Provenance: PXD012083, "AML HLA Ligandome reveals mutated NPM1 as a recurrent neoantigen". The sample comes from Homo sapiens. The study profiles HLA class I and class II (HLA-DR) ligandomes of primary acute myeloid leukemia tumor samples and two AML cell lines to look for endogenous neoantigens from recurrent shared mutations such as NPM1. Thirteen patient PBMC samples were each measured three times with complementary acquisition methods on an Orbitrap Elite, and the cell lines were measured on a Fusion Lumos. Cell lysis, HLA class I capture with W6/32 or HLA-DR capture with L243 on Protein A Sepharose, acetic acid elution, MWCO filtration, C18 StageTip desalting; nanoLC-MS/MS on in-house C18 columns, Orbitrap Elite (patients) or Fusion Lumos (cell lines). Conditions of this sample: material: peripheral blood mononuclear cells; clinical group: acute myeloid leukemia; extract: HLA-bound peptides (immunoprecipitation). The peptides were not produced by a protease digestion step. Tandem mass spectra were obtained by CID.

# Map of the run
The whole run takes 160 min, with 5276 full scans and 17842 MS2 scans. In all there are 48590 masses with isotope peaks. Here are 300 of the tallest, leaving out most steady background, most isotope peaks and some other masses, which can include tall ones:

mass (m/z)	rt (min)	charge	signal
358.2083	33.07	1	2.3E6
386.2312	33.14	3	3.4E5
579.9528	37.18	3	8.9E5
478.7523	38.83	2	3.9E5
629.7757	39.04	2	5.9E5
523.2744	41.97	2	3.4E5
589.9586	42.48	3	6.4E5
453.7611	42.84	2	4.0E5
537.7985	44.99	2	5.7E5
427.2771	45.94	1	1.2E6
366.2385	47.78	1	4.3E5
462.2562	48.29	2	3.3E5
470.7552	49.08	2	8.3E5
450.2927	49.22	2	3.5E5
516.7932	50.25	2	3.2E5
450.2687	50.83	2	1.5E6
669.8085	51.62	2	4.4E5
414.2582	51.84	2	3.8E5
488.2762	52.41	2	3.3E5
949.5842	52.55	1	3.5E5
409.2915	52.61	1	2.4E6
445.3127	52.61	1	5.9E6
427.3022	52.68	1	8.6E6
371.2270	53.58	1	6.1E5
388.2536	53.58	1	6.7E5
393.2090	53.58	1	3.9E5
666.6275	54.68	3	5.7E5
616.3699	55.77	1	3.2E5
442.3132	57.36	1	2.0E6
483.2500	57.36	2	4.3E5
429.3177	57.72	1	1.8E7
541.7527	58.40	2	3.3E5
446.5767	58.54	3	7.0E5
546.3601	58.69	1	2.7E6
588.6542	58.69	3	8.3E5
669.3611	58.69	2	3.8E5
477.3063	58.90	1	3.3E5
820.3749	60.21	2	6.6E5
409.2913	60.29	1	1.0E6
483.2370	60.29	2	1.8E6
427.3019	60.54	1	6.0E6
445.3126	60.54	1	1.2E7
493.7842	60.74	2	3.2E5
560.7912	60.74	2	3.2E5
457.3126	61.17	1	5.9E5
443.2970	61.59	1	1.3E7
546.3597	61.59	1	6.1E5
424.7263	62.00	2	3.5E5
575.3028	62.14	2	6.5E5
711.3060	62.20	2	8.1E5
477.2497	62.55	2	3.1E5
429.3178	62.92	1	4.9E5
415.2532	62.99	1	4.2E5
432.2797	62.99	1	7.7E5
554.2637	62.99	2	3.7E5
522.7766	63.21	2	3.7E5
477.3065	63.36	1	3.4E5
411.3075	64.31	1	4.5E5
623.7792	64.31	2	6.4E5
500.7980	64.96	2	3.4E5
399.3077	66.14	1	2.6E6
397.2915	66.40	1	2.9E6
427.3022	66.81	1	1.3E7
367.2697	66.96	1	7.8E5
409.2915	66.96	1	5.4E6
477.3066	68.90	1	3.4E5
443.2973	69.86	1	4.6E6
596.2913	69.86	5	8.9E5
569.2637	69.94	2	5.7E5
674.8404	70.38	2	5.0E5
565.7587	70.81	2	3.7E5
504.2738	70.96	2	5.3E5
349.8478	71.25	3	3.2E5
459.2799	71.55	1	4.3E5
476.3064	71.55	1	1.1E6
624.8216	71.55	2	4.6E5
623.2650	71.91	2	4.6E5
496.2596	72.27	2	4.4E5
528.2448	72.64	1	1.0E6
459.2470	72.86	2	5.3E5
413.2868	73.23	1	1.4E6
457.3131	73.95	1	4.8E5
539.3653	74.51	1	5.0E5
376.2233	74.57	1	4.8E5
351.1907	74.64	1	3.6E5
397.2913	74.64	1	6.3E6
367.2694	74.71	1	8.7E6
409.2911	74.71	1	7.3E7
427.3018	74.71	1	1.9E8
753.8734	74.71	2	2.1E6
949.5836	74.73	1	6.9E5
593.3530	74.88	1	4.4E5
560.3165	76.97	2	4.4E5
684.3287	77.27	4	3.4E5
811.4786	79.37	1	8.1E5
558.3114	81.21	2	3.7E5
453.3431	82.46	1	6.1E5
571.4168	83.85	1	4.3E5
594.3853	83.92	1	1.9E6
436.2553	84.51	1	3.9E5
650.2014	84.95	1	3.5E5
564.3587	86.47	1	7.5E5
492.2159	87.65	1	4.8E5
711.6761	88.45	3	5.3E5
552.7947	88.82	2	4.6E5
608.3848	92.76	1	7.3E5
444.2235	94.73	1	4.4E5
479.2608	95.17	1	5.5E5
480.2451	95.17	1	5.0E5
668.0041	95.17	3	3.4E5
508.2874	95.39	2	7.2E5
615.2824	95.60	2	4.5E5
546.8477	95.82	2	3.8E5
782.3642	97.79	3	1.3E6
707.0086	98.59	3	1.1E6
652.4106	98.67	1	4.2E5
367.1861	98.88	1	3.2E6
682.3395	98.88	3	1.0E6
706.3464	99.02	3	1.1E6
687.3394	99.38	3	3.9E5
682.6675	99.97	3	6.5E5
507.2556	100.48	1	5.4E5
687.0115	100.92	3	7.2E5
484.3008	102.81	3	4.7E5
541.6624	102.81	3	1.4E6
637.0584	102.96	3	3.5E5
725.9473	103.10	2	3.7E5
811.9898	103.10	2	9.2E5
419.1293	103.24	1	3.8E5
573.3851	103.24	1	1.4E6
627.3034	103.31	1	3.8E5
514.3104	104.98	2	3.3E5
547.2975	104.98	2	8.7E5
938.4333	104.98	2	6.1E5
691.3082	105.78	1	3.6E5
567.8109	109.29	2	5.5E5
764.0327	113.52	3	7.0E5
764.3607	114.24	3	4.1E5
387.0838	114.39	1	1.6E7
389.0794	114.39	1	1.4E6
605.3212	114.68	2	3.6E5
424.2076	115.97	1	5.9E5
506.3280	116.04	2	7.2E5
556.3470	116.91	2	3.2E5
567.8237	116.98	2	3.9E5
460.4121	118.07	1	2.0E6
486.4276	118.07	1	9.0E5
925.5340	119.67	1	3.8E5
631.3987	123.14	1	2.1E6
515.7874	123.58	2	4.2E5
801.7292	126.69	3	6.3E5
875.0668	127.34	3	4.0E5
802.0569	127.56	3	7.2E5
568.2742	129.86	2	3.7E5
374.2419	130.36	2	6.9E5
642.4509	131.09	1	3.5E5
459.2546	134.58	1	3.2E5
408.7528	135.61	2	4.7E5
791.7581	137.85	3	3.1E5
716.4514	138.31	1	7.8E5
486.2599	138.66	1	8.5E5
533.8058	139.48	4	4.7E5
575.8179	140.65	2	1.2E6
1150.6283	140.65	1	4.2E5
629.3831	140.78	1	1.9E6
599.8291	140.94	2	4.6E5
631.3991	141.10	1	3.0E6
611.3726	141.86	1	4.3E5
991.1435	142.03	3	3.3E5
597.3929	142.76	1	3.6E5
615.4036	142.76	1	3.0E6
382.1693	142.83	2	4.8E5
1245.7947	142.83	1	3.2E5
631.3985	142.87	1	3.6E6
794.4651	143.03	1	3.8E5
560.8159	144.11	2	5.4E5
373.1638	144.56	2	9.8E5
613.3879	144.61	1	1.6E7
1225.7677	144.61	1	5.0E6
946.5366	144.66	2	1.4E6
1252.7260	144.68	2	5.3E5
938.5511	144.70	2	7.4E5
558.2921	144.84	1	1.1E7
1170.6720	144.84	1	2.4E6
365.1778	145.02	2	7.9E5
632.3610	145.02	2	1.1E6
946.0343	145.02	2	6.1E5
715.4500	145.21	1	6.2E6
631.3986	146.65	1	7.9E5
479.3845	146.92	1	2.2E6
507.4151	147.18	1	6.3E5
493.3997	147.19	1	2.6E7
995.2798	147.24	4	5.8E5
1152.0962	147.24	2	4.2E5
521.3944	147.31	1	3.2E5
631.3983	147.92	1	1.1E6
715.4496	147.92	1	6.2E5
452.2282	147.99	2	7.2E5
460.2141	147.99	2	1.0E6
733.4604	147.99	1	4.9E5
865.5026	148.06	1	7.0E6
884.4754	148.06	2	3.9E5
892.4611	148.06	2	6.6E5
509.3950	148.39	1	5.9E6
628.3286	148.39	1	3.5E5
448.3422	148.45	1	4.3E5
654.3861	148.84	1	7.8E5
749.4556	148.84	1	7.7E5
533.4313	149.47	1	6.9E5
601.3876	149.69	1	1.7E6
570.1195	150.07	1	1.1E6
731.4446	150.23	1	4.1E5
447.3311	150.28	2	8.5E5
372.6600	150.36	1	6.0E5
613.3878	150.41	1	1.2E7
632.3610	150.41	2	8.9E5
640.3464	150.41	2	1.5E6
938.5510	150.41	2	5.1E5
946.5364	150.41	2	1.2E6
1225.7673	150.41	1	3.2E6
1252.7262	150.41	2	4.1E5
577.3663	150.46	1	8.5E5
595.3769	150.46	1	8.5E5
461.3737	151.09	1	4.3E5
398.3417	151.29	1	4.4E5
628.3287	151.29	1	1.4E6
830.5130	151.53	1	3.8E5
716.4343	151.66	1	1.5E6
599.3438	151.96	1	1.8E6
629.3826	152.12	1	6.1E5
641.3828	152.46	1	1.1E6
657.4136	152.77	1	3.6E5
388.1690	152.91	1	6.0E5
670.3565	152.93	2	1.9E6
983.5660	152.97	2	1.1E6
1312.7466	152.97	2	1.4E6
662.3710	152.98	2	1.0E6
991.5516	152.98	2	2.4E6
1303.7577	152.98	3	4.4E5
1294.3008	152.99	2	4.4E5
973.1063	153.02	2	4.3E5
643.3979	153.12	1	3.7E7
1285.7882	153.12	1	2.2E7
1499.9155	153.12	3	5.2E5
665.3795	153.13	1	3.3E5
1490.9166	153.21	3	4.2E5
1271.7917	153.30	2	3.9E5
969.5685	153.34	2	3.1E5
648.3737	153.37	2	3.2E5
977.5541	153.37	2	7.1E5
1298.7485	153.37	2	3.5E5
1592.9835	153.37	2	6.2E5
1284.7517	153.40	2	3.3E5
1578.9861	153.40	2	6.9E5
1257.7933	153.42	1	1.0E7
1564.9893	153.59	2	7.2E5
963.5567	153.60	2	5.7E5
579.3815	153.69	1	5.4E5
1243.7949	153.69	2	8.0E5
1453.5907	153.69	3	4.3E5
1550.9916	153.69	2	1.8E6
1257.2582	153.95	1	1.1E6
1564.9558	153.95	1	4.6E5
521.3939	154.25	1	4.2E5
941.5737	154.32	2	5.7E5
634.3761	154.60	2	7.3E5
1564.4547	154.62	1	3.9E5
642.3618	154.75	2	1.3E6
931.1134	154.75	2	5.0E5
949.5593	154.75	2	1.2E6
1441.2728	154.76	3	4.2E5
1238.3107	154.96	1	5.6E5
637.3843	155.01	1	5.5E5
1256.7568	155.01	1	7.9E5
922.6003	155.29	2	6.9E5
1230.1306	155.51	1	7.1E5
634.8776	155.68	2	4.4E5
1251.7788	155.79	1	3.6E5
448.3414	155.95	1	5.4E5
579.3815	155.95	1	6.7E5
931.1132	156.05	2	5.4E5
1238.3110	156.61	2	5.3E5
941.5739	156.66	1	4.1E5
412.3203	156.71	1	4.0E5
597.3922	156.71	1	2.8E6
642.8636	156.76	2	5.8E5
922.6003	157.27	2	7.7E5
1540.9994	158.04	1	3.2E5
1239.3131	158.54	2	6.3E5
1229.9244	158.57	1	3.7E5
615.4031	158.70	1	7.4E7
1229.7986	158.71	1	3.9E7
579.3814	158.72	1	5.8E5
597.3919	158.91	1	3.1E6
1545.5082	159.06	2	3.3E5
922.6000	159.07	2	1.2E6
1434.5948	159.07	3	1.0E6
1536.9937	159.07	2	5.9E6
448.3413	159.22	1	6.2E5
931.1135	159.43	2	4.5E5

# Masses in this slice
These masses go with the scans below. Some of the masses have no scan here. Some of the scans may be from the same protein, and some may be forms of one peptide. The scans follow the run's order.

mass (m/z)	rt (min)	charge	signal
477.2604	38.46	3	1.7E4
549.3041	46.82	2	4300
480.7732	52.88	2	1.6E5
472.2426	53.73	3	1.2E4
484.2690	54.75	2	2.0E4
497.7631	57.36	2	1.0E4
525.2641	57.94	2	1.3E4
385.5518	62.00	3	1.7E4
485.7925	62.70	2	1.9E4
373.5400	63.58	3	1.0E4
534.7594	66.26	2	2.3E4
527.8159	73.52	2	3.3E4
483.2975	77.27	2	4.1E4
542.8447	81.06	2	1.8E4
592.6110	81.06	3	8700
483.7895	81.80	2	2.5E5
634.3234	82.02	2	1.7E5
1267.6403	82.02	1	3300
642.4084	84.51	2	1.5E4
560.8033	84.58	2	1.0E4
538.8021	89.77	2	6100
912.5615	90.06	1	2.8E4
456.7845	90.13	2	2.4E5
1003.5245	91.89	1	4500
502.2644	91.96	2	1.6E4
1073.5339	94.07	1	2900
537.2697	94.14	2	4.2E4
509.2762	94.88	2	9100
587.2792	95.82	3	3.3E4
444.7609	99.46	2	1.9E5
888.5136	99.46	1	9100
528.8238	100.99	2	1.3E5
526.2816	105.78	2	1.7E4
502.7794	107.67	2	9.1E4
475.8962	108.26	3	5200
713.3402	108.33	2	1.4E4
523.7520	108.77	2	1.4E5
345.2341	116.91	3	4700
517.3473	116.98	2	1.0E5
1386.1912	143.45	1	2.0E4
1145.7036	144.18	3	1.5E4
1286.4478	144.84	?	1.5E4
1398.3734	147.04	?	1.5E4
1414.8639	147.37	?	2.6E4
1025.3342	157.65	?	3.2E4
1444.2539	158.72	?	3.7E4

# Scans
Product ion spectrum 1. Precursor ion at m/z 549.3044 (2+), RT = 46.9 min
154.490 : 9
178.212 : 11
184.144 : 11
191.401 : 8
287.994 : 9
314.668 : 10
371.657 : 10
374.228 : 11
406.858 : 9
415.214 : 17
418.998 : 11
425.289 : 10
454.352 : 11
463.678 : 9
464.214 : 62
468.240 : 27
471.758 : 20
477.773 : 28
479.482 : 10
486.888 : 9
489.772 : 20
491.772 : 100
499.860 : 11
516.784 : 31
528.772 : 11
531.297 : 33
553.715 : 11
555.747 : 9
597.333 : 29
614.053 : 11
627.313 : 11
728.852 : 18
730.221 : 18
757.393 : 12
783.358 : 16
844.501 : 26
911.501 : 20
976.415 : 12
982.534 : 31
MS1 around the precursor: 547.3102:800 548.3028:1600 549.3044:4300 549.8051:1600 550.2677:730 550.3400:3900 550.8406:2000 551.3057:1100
Top candidate: unknown

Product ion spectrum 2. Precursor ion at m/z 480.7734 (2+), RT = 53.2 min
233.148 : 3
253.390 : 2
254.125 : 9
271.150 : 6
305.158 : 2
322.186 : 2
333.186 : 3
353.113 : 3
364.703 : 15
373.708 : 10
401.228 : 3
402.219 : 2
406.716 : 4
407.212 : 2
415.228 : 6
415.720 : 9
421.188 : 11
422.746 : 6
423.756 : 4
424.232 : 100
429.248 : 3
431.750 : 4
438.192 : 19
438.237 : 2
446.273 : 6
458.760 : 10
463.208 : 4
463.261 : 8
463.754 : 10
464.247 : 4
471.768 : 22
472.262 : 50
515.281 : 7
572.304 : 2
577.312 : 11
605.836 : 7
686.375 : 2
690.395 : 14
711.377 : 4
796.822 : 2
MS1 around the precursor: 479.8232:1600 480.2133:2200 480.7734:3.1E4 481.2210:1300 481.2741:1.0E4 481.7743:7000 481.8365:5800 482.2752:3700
Top candidate: NRLMGRTL (0.99)
Source protein: BAG family molecular chaperone regulator 2 (BAG2, O95816)
Annotation: 233.148 y2, 254.125 b2-17, 271.150 b2, 364.703 b6^2, 406.716 b7-17^2, 415.228 b7^2, 423.756 y7^2, 429.248 y4-17, 446.273 y4, 471.768 precursor-18^2, 472.262 precursor-17^2, 515.281 b4, 572.304 b5, 577.312 y5, 690.395 y6, 711.377 b6-17

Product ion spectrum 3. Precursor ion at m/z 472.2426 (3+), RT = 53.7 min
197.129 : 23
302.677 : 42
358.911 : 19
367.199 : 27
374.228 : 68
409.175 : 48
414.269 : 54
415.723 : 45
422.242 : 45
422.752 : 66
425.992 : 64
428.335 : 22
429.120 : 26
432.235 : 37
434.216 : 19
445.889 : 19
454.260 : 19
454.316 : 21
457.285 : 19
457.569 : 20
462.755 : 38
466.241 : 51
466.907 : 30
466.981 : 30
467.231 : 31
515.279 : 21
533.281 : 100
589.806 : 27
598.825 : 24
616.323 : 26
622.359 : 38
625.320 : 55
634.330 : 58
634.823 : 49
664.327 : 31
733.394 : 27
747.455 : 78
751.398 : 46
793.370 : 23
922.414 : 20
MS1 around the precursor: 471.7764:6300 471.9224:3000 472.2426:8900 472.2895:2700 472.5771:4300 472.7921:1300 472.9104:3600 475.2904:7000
Top candidate: RFQTMEEKKAF (0.99)
Source protein: Large ribosomal subunit protein uL3 (RPL3, P39023)
Annotation: 302.677 y5-18^2, 367.199 y6-18^2, 432.235 b3, 466.241 precursor-18^3, 515.279 b4-18, 533.281 b4, 589.806 b9^2, 616.323 b10-18^2, 622.359 y5, 625.320 b10^2, 664.327 b5, 733.394 y6-18, 751.398 y6, 793.370 b6, 922.414 b7

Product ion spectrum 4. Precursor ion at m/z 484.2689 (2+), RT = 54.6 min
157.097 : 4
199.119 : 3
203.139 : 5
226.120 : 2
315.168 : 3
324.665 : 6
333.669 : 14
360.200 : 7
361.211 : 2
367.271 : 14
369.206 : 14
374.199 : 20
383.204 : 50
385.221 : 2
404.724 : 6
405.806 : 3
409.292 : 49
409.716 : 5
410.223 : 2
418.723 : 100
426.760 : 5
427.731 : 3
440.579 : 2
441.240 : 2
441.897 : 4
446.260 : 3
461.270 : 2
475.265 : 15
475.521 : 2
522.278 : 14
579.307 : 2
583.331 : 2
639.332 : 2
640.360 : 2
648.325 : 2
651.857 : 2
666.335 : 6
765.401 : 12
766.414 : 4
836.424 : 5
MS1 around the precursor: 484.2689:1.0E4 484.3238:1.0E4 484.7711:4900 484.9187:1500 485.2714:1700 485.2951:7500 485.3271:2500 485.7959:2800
Top candidate: DRIHGSVAL (0.99)
Source protein: Probable helicase with zinc finger domain (HELZ, P42694)
Annotation: 203.139 y2, 315.168 internal-GSVA, 324.665 b6-18^2, 333.669 b6^2, 374.199 b7-18^2, 383.204 b7^2, 385.221 b3, 409.716 b8-18^2, 418.723 b8^2, 426.760 y8^2, 446.260 y5, 475.265 precursor-18^2, 522.278 b4, 579.307 b5, 648.325 b6-18, 666.335 b6, 765.401 b7

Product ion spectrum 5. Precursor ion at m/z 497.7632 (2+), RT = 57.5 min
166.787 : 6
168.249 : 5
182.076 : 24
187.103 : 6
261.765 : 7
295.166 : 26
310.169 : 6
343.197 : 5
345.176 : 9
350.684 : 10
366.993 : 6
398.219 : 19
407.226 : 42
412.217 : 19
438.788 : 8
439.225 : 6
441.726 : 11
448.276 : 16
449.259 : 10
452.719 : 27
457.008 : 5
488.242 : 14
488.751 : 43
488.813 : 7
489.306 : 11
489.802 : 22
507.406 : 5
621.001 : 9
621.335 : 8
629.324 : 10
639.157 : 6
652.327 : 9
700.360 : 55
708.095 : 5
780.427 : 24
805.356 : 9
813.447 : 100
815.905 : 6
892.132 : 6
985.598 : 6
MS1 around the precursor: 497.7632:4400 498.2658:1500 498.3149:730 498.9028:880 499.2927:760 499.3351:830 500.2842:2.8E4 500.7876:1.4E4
Top candidate: DVKGQTALY (0.99)
Source protein: Ankyrin repeat and SOCS box protein 1 (ASB1, Q9Y576)
Annotation: 295.166 y2, 343.197 b3, 350.684 b7^2, 398.219 b8-18^2, 407.226 b8^2, 488.751 precursor-18^2, 629.324 b6, 652.327 y6, 700.360 b7, 780.427 y7, 813.447 b8

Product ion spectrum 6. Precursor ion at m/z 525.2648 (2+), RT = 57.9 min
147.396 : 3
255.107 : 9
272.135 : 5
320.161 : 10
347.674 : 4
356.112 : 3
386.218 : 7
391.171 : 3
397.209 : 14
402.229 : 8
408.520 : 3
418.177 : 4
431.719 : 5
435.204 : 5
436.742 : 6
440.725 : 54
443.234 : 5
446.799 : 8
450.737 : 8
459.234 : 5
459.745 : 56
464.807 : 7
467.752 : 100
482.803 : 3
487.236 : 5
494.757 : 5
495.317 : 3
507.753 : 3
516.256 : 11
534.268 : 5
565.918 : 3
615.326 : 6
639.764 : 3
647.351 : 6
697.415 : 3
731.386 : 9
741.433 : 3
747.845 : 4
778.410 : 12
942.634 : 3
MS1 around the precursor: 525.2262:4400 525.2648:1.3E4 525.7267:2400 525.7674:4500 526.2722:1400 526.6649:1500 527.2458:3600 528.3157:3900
Top candidate: DRMIVREM (0.99)
Source protein: NCK-interacting protein with SH3 domain (NCKIPSD, Q9NZQ3)
Annotation: 255.107 b2-17, 272.135 b2, 386.218 b6^2, 418.177 y3-17, 435.204 y3, 450.737 b7^2, 459.234 y7-17^2, 467.752 y7^2, 516.256 b4, 534.268 y4, 615.326 b5, 647.351 y5

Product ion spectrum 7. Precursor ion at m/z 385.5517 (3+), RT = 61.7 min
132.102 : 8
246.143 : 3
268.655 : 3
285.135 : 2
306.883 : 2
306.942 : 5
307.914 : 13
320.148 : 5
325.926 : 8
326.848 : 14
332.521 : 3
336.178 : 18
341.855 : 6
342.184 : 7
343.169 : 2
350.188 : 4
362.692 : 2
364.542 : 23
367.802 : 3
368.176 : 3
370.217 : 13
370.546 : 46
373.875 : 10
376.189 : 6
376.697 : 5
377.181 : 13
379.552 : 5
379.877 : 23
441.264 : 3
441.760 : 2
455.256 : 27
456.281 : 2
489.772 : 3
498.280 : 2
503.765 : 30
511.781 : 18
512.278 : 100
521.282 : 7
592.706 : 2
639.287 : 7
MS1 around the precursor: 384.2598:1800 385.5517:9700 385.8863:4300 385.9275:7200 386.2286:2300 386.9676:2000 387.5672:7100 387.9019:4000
Top candidate: NRHKYPLNL (0.99)
Source protein: Protein lifeguard 4 (TMBIM4, Q9HC24)
Annotation: 132.102 y1, 246.143 y2, 268.655 b4^2, 350.188 b5^2, 379.552 precursor-18^3, 379.877 precursor-17^3, 455.256 b7^2, 456.281 y4, 503.765 b8-17^2, 512.278 b8^2

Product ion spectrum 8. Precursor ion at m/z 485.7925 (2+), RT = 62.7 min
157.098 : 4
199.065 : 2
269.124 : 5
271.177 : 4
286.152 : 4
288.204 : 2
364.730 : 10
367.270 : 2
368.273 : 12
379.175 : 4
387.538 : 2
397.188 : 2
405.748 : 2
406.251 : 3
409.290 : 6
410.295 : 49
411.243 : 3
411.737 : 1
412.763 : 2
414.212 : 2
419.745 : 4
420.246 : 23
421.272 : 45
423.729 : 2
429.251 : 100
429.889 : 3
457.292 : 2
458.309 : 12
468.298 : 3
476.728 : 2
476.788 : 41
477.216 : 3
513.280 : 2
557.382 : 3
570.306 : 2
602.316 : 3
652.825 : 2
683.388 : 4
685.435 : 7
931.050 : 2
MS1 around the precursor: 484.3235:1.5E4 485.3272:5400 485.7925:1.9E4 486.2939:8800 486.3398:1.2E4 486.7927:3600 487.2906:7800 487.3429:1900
Top candidate: ERQVGLRL (0.99)
Source protein: Ribosome biogenesis protein BOP1 (BOP1, Q14137)
Annotation: 157.098 internal-VG, 269.124 b2-17, 271.177 y2-17, 286.152 b2, 288.204 y2, 397.188 b3-17, 411.243 b7-18^2, 411.737 b7-17^2, 412.763 y7-17^2, 414.212 b3, 420.246 b7^2, 421.272 y7^2, 458.309 y4, 476.788 precursor-18^2, 513.280 b4, 557.382 y5, 570.306 b5, 683.388 b6, 685.435 y6

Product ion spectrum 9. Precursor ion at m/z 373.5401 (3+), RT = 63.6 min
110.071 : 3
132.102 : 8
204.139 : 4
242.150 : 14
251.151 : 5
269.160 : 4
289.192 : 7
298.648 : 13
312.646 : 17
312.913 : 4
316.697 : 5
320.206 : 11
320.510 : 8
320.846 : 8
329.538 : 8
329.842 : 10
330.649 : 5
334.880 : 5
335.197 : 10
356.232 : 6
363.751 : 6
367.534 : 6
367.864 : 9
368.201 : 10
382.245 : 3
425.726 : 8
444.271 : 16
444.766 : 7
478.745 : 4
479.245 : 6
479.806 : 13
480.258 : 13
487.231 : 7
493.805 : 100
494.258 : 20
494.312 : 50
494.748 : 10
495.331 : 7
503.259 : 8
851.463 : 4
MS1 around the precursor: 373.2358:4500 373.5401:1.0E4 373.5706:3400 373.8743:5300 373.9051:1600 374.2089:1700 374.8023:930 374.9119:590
Top candidate: DRSQHLLHL (0.99)
Source protein: mRNA decay activator protein ZFP36L2 (ZFP36L2, P47974)
Annotation: 110.071 H immonium, 132.102 y1, 251.151 y2-18, 269.160 y2, 312.646 b5^2, 316.697 y5^2, 335.197 y8^3, 367.534 precursor-18^3, 367.864 precursor-17^3, 368.201 precursor-17^3+i, 382.245 y3, 425.726 b7^2, 487.231 b4, 494.258 b8^2, 495.331 y4

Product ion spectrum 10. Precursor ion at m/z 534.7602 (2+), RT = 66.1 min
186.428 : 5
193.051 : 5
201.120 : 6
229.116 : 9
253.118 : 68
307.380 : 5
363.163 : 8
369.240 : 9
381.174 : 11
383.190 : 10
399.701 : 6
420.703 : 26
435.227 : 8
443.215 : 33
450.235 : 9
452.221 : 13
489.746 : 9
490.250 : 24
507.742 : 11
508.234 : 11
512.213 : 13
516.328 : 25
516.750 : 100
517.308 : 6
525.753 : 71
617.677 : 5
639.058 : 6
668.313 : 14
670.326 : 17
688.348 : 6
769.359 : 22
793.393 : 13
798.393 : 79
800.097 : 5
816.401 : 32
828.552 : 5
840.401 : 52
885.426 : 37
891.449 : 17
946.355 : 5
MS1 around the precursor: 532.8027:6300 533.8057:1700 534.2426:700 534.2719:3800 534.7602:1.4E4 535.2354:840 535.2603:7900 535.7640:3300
Top candidate: EVATRMQSF (0.99)
Source protein: D-3-phosphoglycerate dehydrogenase (PHGDH, O43175)
Annotation: 201.120 a2, 229.116 b2, 253.118 y2, 363.163 y3-18, 381.174 y3, 383.190 b4-18, 399.701 b7-18^2, 420.703 y7^2, 443.215 b8-18^2, 452.221 b8^2, 512.213 y4, 525.753 precursor-18^2, 668.313 y5, 670.326 b6-18, 688.348 b6, 769.359 y6, 798.393 b7-18, 816.401 b7, 840.401 y7, 885.426 b8-18

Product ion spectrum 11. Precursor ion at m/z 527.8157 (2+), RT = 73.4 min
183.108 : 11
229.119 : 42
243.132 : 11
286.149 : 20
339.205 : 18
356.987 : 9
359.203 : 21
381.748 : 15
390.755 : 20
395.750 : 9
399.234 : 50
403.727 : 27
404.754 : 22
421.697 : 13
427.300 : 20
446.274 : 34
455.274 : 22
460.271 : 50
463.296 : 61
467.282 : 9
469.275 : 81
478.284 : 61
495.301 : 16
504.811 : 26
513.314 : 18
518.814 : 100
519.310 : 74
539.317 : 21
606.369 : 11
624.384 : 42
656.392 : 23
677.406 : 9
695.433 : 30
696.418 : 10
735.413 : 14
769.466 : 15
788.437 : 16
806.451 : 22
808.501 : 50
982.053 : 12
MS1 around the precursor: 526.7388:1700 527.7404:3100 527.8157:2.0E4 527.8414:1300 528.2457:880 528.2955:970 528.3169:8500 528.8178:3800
Top candidate: ERIPKALEV (0.99)
Source protein: Sterol regulatory element-binding protein 2 (SREBF2, Q12772)
Annotation: 229.119 y2-18, 243.132 internal-LE, 286.149 b2, 339.205 b6-18^2, 395.750 b7-18^2, 399.234 b3, 404.754 b7^2, 460.271 b8-18^2, 463.296 y8^2, 469.275 b8^2, 478.284 b4-18, 518.814 precursor-18^2, 519.310 precursor-17^2, 539.317 internal-PKALE, 606.369 b5-18, 624.384 b5, 656.392 y6, 677.406 b6-18, 695.433 b6, 808.501 b7

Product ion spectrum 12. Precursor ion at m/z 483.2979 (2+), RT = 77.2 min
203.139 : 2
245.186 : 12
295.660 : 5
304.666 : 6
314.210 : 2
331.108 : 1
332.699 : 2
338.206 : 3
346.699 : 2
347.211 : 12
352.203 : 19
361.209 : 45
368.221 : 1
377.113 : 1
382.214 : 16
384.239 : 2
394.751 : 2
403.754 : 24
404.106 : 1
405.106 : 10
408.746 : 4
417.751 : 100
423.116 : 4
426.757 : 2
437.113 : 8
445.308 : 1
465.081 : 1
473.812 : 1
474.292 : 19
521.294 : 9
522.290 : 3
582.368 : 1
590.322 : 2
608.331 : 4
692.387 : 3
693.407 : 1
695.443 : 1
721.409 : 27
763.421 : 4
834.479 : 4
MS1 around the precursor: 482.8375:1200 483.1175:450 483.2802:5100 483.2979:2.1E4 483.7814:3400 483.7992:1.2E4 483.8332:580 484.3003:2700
Top candidate: NRLHSIIL (0.99)
Source protein: High mobility group protein 20A (HMG20A, Q9NP66)
Annotation: 245.186 y2, 295.660 b5-18^2, 304.666 b5^2, 314.210 internal-SII, 352.203 b6-18^2, 361.209 b6^2, 384.239 b3, 408.746 b7-18^2, 417.751 b7^2, 474.292 precursor-18^2, 521.294 b4, 608.331 b5, 695.443 y6, 721.409 b6

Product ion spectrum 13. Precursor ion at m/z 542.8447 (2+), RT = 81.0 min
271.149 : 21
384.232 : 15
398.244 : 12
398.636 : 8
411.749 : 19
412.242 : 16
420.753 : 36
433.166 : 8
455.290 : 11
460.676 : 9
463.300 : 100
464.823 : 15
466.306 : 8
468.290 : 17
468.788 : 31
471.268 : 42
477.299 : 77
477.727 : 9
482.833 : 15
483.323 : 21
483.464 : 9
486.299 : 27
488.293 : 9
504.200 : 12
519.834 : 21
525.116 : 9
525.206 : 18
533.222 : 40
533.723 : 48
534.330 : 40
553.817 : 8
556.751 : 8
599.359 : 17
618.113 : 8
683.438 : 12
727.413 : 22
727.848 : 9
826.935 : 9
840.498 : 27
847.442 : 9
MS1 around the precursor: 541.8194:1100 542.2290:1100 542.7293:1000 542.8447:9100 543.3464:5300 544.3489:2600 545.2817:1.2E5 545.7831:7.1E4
Top candidate: NRLSKQLLL (0.90); INRKSQLII (0.10)
Source protein: Multiple C2 and transmembrane domain-containing protein 1 (MCTP1, Q6DN14)
Annotation (top candidate): 271.149 b2, 384.232 b3, 411.749 b7-18^2, 412.242 b7-17^2, 420.753 b7^2, 468.290 b8-18^2, 471.268 b4, 477.299 b8^2, 483.323 internal-KQLL, 534.330 precursor-17^2, 599.359 b5, 683.438 y6-18, 727.413 b6, 840.498 b7

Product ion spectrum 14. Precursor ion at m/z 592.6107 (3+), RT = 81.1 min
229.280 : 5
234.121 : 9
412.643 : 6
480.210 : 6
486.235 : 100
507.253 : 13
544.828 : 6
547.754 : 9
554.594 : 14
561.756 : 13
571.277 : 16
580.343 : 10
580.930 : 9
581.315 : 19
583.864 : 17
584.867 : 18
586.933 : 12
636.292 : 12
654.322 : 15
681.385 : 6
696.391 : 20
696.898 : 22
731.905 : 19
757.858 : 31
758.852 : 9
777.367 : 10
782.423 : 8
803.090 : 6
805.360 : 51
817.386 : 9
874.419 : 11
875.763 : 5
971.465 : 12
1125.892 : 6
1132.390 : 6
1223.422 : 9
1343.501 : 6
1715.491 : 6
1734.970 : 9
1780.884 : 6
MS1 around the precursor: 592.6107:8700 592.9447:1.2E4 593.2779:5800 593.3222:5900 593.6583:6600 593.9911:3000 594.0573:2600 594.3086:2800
Top candidate: NFDKYHPGYFGKVGM(+15.99) (0.99)
Source protein: Large ribosomal subunit protein uL15 (RPL27A, P46776)
Annotation: 234.121 a2, 486.235 y9^2, 507.253 y5, 554.594 y14^3, 561.756 b9^2, 571.277 precursor-64^3, 586.933 precursor-17^3, 636.292 y11^2, 654.322 y6, 757.858 y13^2, 777.367 b13^2, 805.360 b6, 817.386 y7, 874.419 y8, 971.465 y9

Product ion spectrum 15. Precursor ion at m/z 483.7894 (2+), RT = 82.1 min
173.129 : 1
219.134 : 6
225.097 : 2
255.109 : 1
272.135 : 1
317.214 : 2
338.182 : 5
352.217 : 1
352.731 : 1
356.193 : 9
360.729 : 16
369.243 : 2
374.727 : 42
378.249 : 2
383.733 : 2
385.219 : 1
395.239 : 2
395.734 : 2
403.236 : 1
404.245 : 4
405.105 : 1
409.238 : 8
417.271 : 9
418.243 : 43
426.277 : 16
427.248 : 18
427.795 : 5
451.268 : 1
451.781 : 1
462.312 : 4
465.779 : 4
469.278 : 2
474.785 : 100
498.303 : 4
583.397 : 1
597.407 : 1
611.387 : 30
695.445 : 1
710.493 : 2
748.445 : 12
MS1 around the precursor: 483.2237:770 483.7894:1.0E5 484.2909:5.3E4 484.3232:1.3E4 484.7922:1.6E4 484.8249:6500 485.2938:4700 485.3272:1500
Top candidate: DRILIHSL (0.99)
Source protein: Coiled-coil domain-containing protein 22 (CCDC22, O60826)
Annotation: 219.134 y2, 225.097 internal-HS, 255.109 b2-17, 272.135 b2, 338.182 y3-18, 356.193 y3, 374.727 b6^2, 385.219 b3, 409.238 b7-18^2, 417.271 y7-18^2, 418.243 b7^2, 426.277 y7^2, 451.268 y4-18, 469.278 y4, 474.785 precursor-18^2, 498.303 b4, 583.397 a5, 611.387 b5, 695.445 y6, 748.445 b6

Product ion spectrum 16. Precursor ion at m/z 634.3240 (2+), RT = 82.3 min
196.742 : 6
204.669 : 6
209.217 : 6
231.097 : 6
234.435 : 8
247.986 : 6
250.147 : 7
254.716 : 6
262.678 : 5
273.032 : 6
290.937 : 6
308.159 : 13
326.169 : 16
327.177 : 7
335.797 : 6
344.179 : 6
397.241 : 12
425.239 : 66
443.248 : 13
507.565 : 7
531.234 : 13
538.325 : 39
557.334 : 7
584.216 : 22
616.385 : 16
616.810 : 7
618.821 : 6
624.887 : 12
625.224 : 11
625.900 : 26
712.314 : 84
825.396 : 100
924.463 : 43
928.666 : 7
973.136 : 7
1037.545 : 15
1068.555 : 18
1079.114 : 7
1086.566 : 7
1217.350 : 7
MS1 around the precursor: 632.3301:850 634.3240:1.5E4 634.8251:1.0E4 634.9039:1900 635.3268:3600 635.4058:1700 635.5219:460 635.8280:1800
Top candidate: ETIVLKEGSEY (0.99)
Source protein: Rho GDP-dissociation inhibitor 2 (ARHGDIB, P52566)
Annotation: 231.097 b2, 326.169 b3-18, 344.179 b3, 425.239 b4-18, 443.248 b4, 538.325 b5-18, 584.216 y5, 712.314 y6, 825.396 y7, 924.463 y8, 1037.545 y9, 1068.555 b10-18, 1086.566 b10

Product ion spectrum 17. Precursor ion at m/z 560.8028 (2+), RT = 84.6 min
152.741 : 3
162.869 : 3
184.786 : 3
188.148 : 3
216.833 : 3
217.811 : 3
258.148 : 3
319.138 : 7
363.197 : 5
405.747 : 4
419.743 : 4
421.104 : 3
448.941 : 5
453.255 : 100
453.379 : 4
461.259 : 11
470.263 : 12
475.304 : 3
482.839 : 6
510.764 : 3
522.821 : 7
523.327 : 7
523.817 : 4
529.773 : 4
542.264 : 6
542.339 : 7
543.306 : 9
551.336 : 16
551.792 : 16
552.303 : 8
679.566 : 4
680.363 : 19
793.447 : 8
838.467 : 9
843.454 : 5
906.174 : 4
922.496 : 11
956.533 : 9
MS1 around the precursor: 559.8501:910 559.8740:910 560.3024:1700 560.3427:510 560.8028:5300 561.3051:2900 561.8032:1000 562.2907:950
Top candidate: PTEIQRLTY (0.99)
Source protein: Syntaxin-binding protein 5 (STXBP5, Q5T5C0) (or a close relative)
Annotation: 363.197 b6^2, 419.743 b7^2, 461.259 b8-18^2, 470.263 b8^2, 551.792 precursor-18^2, 552.303 y4, 680.363 y5, 793.447 y6, 838.467 b7, 922.496 y7

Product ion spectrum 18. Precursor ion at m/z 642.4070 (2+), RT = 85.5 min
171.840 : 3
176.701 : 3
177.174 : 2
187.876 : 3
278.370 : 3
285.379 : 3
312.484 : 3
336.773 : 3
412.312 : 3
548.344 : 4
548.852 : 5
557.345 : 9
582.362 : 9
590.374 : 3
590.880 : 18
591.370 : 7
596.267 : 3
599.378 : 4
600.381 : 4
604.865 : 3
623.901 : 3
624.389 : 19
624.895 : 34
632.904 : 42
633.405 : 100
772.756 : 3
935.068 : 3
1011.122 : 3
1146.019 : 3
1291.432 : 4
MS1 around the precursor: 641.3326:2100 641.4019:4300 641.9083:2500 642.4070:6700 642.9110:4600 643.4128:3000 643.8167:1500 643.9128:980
Top candidate: unknown

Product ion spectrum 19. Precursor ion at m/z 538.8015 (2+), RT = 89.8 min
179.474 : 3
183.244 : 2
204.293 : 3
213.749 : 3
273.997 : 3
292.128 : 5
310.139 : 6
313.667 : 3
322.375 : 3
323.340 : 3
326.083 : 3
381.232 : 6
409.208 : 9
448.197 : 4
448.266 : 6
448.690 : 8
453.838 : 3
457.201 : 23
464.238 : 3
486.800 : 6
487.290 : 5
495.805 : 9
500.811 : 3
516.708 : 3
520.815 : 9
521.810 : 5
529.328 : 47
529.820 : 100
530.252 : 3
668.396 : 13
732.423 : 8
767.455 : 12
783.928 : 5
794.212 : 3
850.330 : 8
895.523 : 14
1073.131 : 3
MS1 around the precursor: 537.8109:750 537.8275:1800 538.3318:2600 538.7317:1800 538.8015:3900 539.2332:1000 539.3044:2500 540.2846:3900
Top candidate: DTKPLIVQY (0.99)
Source protein: Calnexin (CANX, P27824)
Annotation: 292.128 y2-18, 310.139 y2, 409.208 y3, 448.266 b8^2, 668.396 b6, 732.423 y6, 767.455 b7, 895.523 b8

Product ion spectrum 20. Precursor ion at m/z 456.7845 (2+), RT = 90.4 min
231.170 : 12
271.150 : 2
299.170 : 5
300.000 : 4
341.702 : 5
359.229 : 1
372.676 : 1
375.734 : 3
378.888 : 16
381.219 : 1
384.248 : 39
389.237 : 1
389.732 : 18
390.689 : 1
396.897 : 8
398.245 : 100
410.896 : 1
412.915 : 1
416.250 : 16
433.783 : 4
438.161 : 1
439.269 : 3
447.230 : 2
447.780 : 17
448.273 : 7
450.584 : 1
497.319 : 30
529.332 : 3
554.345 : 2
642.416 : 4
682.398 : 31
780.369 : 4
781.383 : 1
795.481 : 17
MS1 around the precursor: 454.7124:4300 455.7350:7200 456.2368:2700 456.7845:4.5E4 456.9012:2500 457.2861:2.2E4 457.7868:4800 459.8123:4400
Top candidate: NRLIGQIV (0.99)
Source protein: Tubulin alpha-1A chain (TUBA1A, Q71U36) (or a close relative)
Annotation: 231.170 y2, 271.150 b2, 299.170 internal-IGQ, 341.702 b6^2, 359.229 y3, 389.237 b7-18^2, 389.732 b7-17^2, 398.245 b7^2, 416.250 y4, 447.780 precursor-18^2, 448.273 precursor-17^2, 497.319 b4, 529.332 y5, 554.345 b5, 642.416 y6, 682.398 b6, 795.481 b7

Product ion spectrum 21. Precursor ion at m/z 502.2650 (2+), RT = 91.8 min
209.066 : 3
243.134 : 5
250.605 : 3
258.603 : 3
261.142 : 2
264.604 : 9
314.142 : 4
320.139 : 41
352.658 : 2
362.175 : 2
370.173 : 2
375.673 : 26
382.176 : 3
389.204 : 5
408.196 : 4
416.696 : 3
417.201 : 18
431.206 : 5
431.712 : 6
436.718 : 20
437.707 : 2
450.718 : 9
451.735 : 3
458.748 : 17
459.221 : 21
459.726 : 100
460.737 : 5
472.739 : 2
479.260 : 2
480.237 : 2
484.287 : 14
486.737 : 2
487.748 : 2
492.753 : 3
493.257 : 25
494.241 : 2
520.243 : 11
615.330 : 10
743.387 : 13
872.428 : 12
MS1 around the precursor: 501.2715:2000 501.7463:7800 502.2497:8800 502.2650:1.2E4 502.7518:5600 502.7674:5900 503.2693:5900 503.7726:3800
Top candidate: DRIVMQEL (0.99)
Source protein: N-acetylglucosamine-1-phosphotransferase subunits alpha/beta (GNPTAB, Q3T906)
Annotation: 243.134 y2-18, 261.142 y2, 389.204 y3, 436.718 b7^2, 484.287 b4, 493.257 precursor-18^2, 520.243 y4, 615.330 b5, 743.387 b6, 872.428 b7

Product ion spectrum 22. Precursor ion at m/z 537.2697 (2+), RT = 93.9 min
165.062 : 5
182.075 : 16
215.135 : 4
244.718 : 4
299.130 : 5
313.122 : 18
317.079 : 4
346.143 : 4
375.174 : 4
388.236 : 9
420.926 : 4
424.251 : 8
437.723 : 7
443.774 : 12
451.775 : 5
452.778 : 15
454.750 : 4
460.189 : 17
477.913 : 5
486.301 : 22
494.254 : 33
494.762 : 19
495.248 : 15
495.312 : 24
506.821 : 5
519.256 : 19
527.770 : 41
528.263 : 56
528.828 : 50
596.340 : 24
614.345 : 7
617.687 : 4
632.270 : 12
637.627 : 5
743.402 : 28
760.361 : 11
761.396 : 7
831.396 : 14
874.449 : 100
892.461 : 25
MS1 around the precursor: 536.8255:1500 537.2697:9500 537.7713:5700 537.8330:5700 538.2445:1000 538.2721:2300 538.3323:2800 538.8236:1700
Top candidate: EIAKATFMY (0.99)
Source protein: Clathrin interactor 1 (CLINT1, Q14677)
Annotation: 215.135 a2, 313.122 y2, 424.251 b4-18, 437.723 b8-18^2, 460.189 y3, 528.263 precursor-18^2, 596.340 b6-18, 614.345 b6, 632.270 y5, 743.402 b7-18, 760.361 y6, 831.396 y7, 874.449 b8-18, 892.461 b8

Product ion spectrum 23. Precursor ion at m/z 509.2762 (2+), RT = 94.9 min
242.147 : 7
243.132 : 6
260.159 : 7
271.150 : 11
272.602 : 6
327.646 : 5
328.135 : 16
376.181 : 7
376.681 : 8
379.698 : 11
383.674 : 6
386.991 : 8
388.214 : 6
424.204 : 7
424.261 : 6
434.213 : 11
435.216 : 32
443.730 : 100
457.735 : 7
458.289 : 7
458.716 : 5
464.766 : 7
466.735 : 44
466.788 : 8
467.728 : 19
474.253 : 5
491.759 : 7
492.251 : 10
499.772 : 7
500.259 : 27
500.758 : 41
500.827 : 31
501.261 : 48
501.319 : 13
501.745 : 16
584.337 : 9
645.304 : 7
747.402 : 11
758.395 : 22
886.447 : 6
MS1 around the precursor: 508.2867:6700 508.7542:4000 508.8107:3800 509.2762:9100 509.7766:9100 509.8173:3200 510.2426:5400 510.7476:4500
Top candidate: NRYPNLQL (0.99)
Source protein: Pumilio homolog 1 (PUM1, Q14671)
Annotation: 242.147 y2-18, 243.132 y2-17, 260.159 y2, 271.150 b2, 379.698 b6^2, 434.213 b3, 435.216 b7-17^2, 443.730 b7^2, 500.758 precursor-17^2, 501.261 precursor-17^2+i, 584.337 y5, 645.304 b5, 747.402 y6, 758.395 b6, 886.447 b7

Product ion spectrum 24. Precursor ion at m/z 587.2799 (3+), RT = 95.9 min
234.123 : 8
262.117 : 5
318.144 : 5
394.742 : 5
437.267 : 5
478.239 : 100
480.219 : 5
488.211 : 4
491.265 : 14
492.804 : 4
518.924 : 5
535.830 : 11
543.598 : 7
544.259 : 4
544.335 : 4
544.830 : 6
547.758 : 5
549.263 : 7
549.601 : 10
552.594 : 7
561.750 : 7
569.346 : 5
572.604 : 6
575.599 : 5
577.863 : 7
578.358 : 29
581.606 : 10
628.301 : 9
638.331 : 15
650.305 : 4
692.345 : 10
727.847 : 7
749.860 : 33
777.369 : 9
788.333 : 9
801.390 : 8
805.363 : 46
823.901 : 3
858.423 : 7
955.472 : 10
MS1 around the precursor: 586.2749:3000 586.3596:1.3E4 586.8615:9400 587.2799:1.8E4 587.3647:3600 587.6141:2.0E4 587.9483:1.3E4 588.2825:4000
Against scan 14, this peptide measures about 15.99 Da lighter. Recurring here: that scan's b6, b9^2 and b13^2. Moved by the same mass: that scan's y5 to 491.265, y6 to 638.331, y7 to 801.390, y8 to 858.423, y9 to 955.472.
Top candidate: NFDKYHPGYFGKVGM (0.99)
Source protein: Large ribosomal subunit protein uL15 (RPL27A, P46776)
Annotation: 234.123 a2, 262.117 b2, 318.144 internal-PGY, 478.239 y9^2, 480.219 b8^2, 488.211 b4-17, 491.265 y5, 549.263 y14^3, 549.601 y14^3+i, 561.750 b9^2, 581.606 precursor-17^3, 628.301 y11^2, 638.331 y6, 650.305 b5-18, 692.345 y12^2, 727.847 b12^2, 749.860 y13^2, 777.369 b13^2, 788.333 b6-17, 801.390 y7, 805.363 b6, 858.423 y8, 955.472 y9

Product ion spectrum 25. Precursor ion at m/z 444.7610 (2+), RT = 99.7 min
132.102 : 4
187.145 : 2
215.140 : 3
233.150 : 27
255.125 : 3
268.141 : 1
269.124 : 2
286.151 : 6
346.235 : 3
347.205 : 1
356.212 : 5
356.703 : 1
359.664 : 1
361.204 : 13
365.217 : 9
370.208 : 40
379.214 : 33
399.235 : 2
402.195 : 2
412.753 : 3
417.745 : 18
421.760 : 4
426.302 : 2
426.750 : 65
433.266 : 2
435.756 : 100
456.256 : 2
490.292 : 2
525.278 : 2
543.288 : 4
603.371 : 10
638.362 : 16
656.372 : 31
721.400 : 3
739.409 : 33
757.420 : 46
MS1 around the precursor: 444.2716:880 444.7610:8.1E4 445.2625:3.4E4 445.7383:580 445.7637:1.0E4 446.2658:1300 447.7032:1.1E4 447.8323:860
Top candidate: ERLGSLTL (0.99)
Source protein: Nuclear receptor coactivator 4 (NCOA4, Q13772)
Annotation: 132.102 y1, 215.140 y2-18, 233.150 y2, 268.141 b2-18, 269.124 b2-17, 286.151 b2, 346.235 y3, 370.208 b7-18^2, 379.214 b7^2, 399.235 b3, 433.266 y4, 435.756 precursor-18^2, 456.256 b4, 490.292 y5, 525.278 b5-18, 543.288 b5, 603.371 y6, 638.362 b6-18, 656.372 b6, 739.409 b7-18, 757.420 b7

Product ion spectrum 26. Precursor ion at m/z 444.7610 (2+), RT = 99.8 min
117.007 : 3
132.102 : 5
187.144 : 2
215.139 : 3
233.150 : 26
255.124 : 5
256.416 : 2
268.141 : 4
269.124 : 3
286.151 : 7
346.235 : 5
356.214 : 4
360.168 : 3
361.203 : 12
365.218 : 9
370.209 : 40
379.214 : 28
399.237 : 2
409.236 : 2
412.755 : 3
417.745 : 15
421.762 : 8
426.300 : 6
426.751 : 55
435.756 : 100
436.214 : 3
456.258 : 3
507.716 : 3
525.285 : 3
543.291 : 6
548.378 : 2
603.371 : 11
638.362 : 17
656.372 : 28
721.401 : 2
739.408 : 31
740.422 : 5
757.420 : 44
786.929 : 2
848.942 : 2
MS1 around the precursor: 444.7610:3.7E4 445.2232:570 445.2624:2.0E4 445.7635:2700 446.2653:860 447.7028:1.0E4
Same precursor as scan 25 and at about the same time. Recurring here: that scan's b5, b6, b7, b7^2, y1, y2, y3 and y6.
Top candidate: ERLGSLTL (0.99)
Source protein: Nuclear receptor coactivator 4 (NCOA4, Q13772)
Annotation: 132.102 y1, 215.139 y2-18, 233.150 y2, 268.141 b2-18, 269.124 b2-17, 286.151 b2, 346.235 y3, 370.209 b7-18^2, 379.214 b7^2, 399.237 b3, 435.756 precursor-18^2, 456.258 b4, 543.291 b5, 603.371 y6, 638.362 b6-18, 656.372 b6, 739.408 b7-18, 757.420 b7

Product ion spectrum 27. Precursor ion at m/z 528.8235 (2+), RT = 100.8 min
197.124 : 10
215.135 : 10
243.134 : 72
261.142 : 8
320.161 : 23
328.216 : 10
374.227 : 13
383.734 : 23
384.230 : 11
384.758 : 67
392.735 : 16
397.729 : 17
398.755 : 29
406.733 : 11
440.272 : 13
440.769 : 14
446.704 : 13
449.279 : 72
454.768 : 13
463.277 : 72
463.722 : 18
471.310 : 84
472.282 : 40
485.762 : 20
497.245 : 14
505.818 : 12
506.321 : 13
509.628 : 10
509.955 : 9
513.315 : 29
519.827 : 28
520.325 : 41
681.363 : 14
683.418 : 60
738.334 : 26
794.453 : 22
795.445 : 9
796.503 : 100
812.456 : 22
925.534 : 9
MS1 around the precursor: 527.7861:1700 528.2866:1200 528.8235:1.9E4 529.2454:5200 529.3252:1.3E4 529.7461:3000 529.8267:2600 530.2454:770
Top candidate: DRIKGIIEL (0.99)
Source protein: Ubiquitin carboxyl-terminal hydrolase 24 (USP24, Q9UPU5)
Annotation: 243.134 y2-18, 261.142 y2, 374.227 y3, 398.755 b7^2, 463.277 b8^2, 471.310 y8^2, 513.315 b4, 683.418 b6, 796.503 b7

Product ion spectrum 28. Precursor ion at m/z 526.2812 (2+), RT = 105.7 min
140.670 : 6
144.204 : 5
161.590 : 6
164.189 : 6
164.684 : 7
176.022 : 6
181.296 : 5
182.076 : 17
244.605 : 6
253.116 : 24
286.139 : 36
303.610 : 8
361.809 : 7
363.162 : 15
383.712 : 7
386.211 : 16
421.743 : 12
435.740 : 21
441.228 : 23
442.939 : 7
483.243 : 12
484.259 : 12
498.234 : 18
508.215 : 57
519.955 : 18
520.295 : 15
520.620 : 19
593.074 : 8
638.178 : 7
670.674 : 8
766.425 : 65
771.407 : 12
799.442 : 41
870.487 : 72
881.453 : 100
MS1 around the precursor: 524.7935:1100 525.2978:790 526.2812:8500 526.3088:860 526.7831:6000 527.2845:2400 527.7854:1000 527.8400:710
Top candidate: AVDPRFLAY (0.99)
Source protein: Chromodomain-helicase-DNA-binding protein 8 (CHD8, Q9HCK8)
Annotation: 253.116 y2, 286.139 b3, 383.712 y6^2, 435.740 b8^2, 441.228 y7^2, 766.425 y6, 799.442 b7, 870.487 b8, 881.453 y7

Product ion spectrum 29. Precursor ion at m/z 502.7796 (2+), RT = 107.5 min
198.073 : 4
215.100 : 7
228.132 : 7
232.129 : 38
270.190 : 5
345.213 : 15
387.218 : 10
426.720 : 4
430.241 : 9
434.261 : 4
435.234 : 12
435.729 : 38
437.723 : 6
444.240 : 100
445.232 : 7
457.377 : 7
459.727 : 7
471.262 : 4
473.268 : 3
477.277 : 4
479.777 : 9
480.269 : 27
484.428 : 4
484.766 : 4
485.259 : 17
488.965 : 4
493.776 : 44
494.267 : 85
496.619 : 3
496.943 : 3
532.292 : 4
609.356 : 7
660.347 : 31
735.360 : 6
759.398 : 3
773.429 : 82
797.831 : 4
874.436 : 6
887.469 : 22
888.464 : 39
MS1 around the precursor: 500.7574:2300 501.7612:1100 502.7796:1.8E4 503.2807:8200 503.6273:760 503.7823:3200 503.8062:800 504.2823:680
Top candidate: LRFDGALNV (0.99)
Source protein: Tubulin alpha-1A chain (TUBA1A, Q71U36) (or a close relative)
Annotation: 215.100 y2-17, 228.132 internal-LN, 232.129 y2, 270.190 b2, 345.213 y3, 387.218 b7^2, 435.234 b8-18^2, 435.729 b8-17^2, 437.723 y8-17^2, 444.240 b8^2, 473.268 y5, 493.776 precursor-18^2, 494.267 precursor-17^2, 532.292 b4, 660.347 b6, 735.360 y7, 773.429 b7, 874.436 y8-17, 887.469 b8

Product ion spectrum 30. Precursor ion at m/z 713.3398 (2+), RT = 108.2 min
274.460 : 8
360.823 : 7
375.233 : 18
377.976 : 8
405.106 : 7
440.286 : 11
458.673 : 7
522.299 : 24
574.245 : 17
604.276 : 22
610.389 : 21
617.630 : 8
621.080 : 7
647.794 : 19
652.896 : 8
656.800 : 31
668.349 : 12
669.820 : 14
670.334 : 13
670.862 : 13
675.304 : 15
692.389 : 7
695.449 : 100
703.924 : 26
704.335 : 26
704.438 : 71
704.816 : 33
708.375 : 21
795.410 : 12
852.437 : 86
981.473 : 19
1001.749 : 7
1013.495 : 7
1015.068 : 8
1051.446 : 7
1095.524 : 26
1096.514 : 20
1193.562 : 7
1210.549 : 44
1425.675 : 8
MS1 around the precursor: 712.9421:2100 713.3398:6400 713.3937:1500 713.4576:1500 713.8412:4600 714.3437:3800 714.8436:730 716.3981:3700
Top candidate: SKDNEGSWFRSL (0.99)
Source protein: Protein NipSnap homolog 1 (NIPSNAP1, Q9BPW8)
Annotation: 375.233 y3, 522.299 y4, 574.245 b5, 604.276 b10^2, 647.794 b11^2, 669.820 y11^2, 704.335 precursor-18^2, 704.816 precursor-17^2, 708.375 y5, 795.410 y6, 852.437 y7, 981.473 y8, 1051.446 b9, 1095.524 y9, 1210.549 y10, 1425.675 precursor

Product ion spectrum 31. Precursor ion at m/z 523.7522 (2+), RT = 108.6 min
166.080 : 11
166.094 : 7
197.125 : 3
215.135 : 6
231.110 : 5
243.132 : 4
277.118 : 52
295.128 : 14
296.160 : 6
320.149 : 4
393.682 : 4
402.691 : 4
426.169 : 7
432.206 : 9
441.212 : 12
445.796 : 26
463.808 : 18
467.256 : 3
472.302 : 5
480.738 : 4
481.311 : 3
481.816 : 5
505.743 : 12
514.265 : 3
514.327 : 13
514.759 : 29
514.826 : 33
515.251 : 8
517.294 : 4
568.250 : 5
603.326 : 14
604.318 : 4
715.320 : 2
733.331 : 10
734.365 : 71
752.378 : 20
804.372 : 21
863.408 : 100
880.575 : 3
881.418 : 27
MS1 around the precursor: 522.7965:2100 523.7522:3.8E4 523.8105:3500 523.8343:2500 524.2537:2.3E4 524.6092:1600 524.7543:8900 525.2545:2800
Top candidate: EIAGHIMEF (0.99)
Source protein: Pumilio homolog 1 (PUM1, Q14671)
Annotation: 215.135 a2, 243.132 b2, 277.118 y2-18, 295.128 y2, 296.160 b3-18, 393.682 y7-18^2, 402.691 y7^2, 426.169 y3, 432.206 b8-18^2, 441.212 b8^2, 603.326 b6-18, 715.320 y6-18, 733.331 y6, 734.365 b7-18, 752.378 b7, 804.372 y7, 863.408 b8-18, 881.418 b8

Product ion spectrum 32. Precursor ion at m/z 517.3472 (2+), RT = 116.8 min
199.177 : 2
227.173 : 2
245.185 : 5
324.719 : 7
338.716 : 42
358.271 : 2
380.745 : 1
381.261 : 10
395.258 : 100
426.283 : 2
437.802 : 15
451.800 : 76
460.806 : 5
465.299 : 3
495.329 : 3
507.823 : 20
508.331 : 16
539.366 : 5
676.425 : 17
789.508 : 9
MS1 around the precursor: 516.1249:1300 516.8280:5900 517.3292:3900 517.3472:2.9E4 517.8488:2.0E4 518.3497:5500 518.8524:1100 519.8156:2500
Top candidate: VRAVLHLLL (0.99)
Source protein: Cytochrome b-245 light chain (CYBA, P13498)
Annotation: 245.185 y2, 338.716 b6^2, 358.271 y3, 395.258 b7^2, 426.283 b4, 451.800 b8^2, 495.329 y4, 539.366 b5, 676.425 b6, 789.508 b7

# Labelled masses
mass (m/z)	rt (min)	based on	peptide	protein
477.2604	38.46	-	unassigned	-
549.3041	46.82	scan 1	unassigned	-
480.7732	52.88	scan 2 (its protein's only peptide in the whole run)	NRLMGRTL	BAG2 (rests on one peptide)
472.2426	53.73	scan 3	RFQTMEEKKAF	RPL3
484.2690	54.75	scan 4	DRIHGSVAL	HELZ
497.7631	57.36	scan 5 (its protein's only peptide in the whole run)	DVKGQTALY	ASB1 (rests on one peptide)
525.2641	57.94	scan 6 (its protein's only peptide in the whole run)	DRMIVREM	NCKIPSD (rests on one peptide)
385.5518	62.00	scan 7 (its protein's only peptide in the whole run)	NRHKYPLNL	TMBIM4 (rests on one peptide)
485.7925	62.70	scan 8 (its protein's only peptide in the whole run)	ERQVGLRL	BOP1 (rests on one peptide)
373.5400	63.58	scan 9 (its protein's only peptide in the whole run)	DRSQHLLHL	ZFP36L2 (rests on one peptide)
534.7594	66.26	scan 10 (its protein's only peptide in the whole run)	EVATRMQSF	PHGDH (rests on one peptide)
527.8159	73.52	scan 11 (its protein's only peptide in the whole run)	ERIPKALEV	SREBF2 (rests on one peptide)
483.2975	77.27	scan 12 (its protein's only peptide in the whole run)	NRLHSIIL	HMG20A (rests on one peptide)
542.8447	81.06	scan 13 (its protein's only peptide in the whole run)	NRLSKQLLL	MCTP1 (rests on one peptide)
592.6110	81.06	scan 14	NFDKYHPGYFGKVGM(+15.99)	RPL27A
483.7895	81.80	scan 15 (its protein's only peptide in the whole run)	DRILIHSL	CCDC22 (rests on one peptide)
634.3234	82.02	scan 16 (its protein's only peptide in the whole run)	ETIVLKEGSEY	ARHGDIB (rests on one peptide)
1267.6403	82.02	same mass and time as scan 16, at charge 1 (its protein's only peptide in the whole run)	ETIVLKEGSEY	ARHGDIB (rests on one peptide)
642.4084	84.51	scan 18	unassigned	-
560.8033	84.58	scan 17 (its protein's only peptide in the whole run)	PTEIQRLTY	STXBP5 (or a close relative) (rests on one peptide)
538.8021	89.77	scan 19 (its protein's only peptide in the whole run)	DTKPLIVQY	CANX (rests on one peptide)
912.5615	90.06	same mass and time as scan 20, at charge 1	NRLIGQIV	TUBA1A (or a close relative)
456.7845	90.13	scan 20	NRLIGQIV	TUBA1A (or a close relative)
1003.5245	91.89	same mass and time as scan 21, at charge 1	DRIVMQEL	GNPTAB
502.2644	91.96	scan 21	DRIVMQEL	GNPTAB
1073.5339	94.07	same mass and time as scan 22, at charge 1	EIAKATFMY	CLINT1
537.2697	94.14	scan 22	EIAKATFMY	CLINT1
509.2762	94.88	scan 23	NRYPNLQL	PUM1
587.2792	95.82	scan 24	NFDKYHPGYFGKVGM	RPL27A
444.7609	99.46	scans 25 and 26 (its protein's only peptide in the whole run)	ERLGSLTL	NCOA4 (rests on one peptide)
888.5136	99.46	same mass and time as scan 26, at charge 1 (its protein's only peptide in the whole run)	ERLGSLTL	NCOA4 (rests on one peptide)
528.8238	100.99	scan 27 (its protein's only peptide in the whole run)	DRIKGIIEL	USP24 (rests on one peptide)
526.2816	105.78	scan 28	AVDPRFLAY	CHD8
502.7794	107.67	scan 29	LRFDGALNV	TUBA1A (or a close relative)
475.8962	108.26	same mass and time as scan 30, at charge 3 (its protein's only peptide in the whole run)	SKDNEGSWFRSL	NIPSNAP1 (rests on one peptide)
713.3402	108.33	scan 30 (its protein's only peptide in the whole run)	SKDNEGSWFRSL	NIPSNAP1 (rests on one peptide)
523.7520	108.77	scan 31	EIAGHIMEF	PUM1
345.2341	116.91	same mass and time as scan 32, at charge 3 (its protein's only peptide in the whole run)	VRAVLHLLL	CYBA (rests on one peptide)
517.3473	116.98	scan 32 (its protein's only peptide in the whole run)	VRAVLHLLL	CYBA (rests on one peptide)
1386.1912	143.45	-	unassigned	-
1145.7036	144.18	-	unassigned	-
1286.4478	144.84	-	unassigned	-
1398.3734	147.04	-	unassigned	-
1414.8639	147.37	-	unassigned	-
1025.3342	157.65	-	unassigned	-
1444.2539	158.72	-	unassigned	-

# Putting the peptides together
- Scans 20 and 29: 2 peptides of Tubulin alpha-1A chain (TUBA1A, Q71U36). These scans cover residues 228-235 and 242-250 of its 451 residues. Each could also come from a close relative.
- Scans 23 and 31: 2 peptides of Pumilio homolog 1 (PUM1, Q14671). These scans cover residues 839-846 and 848-856 of its 1186 residues.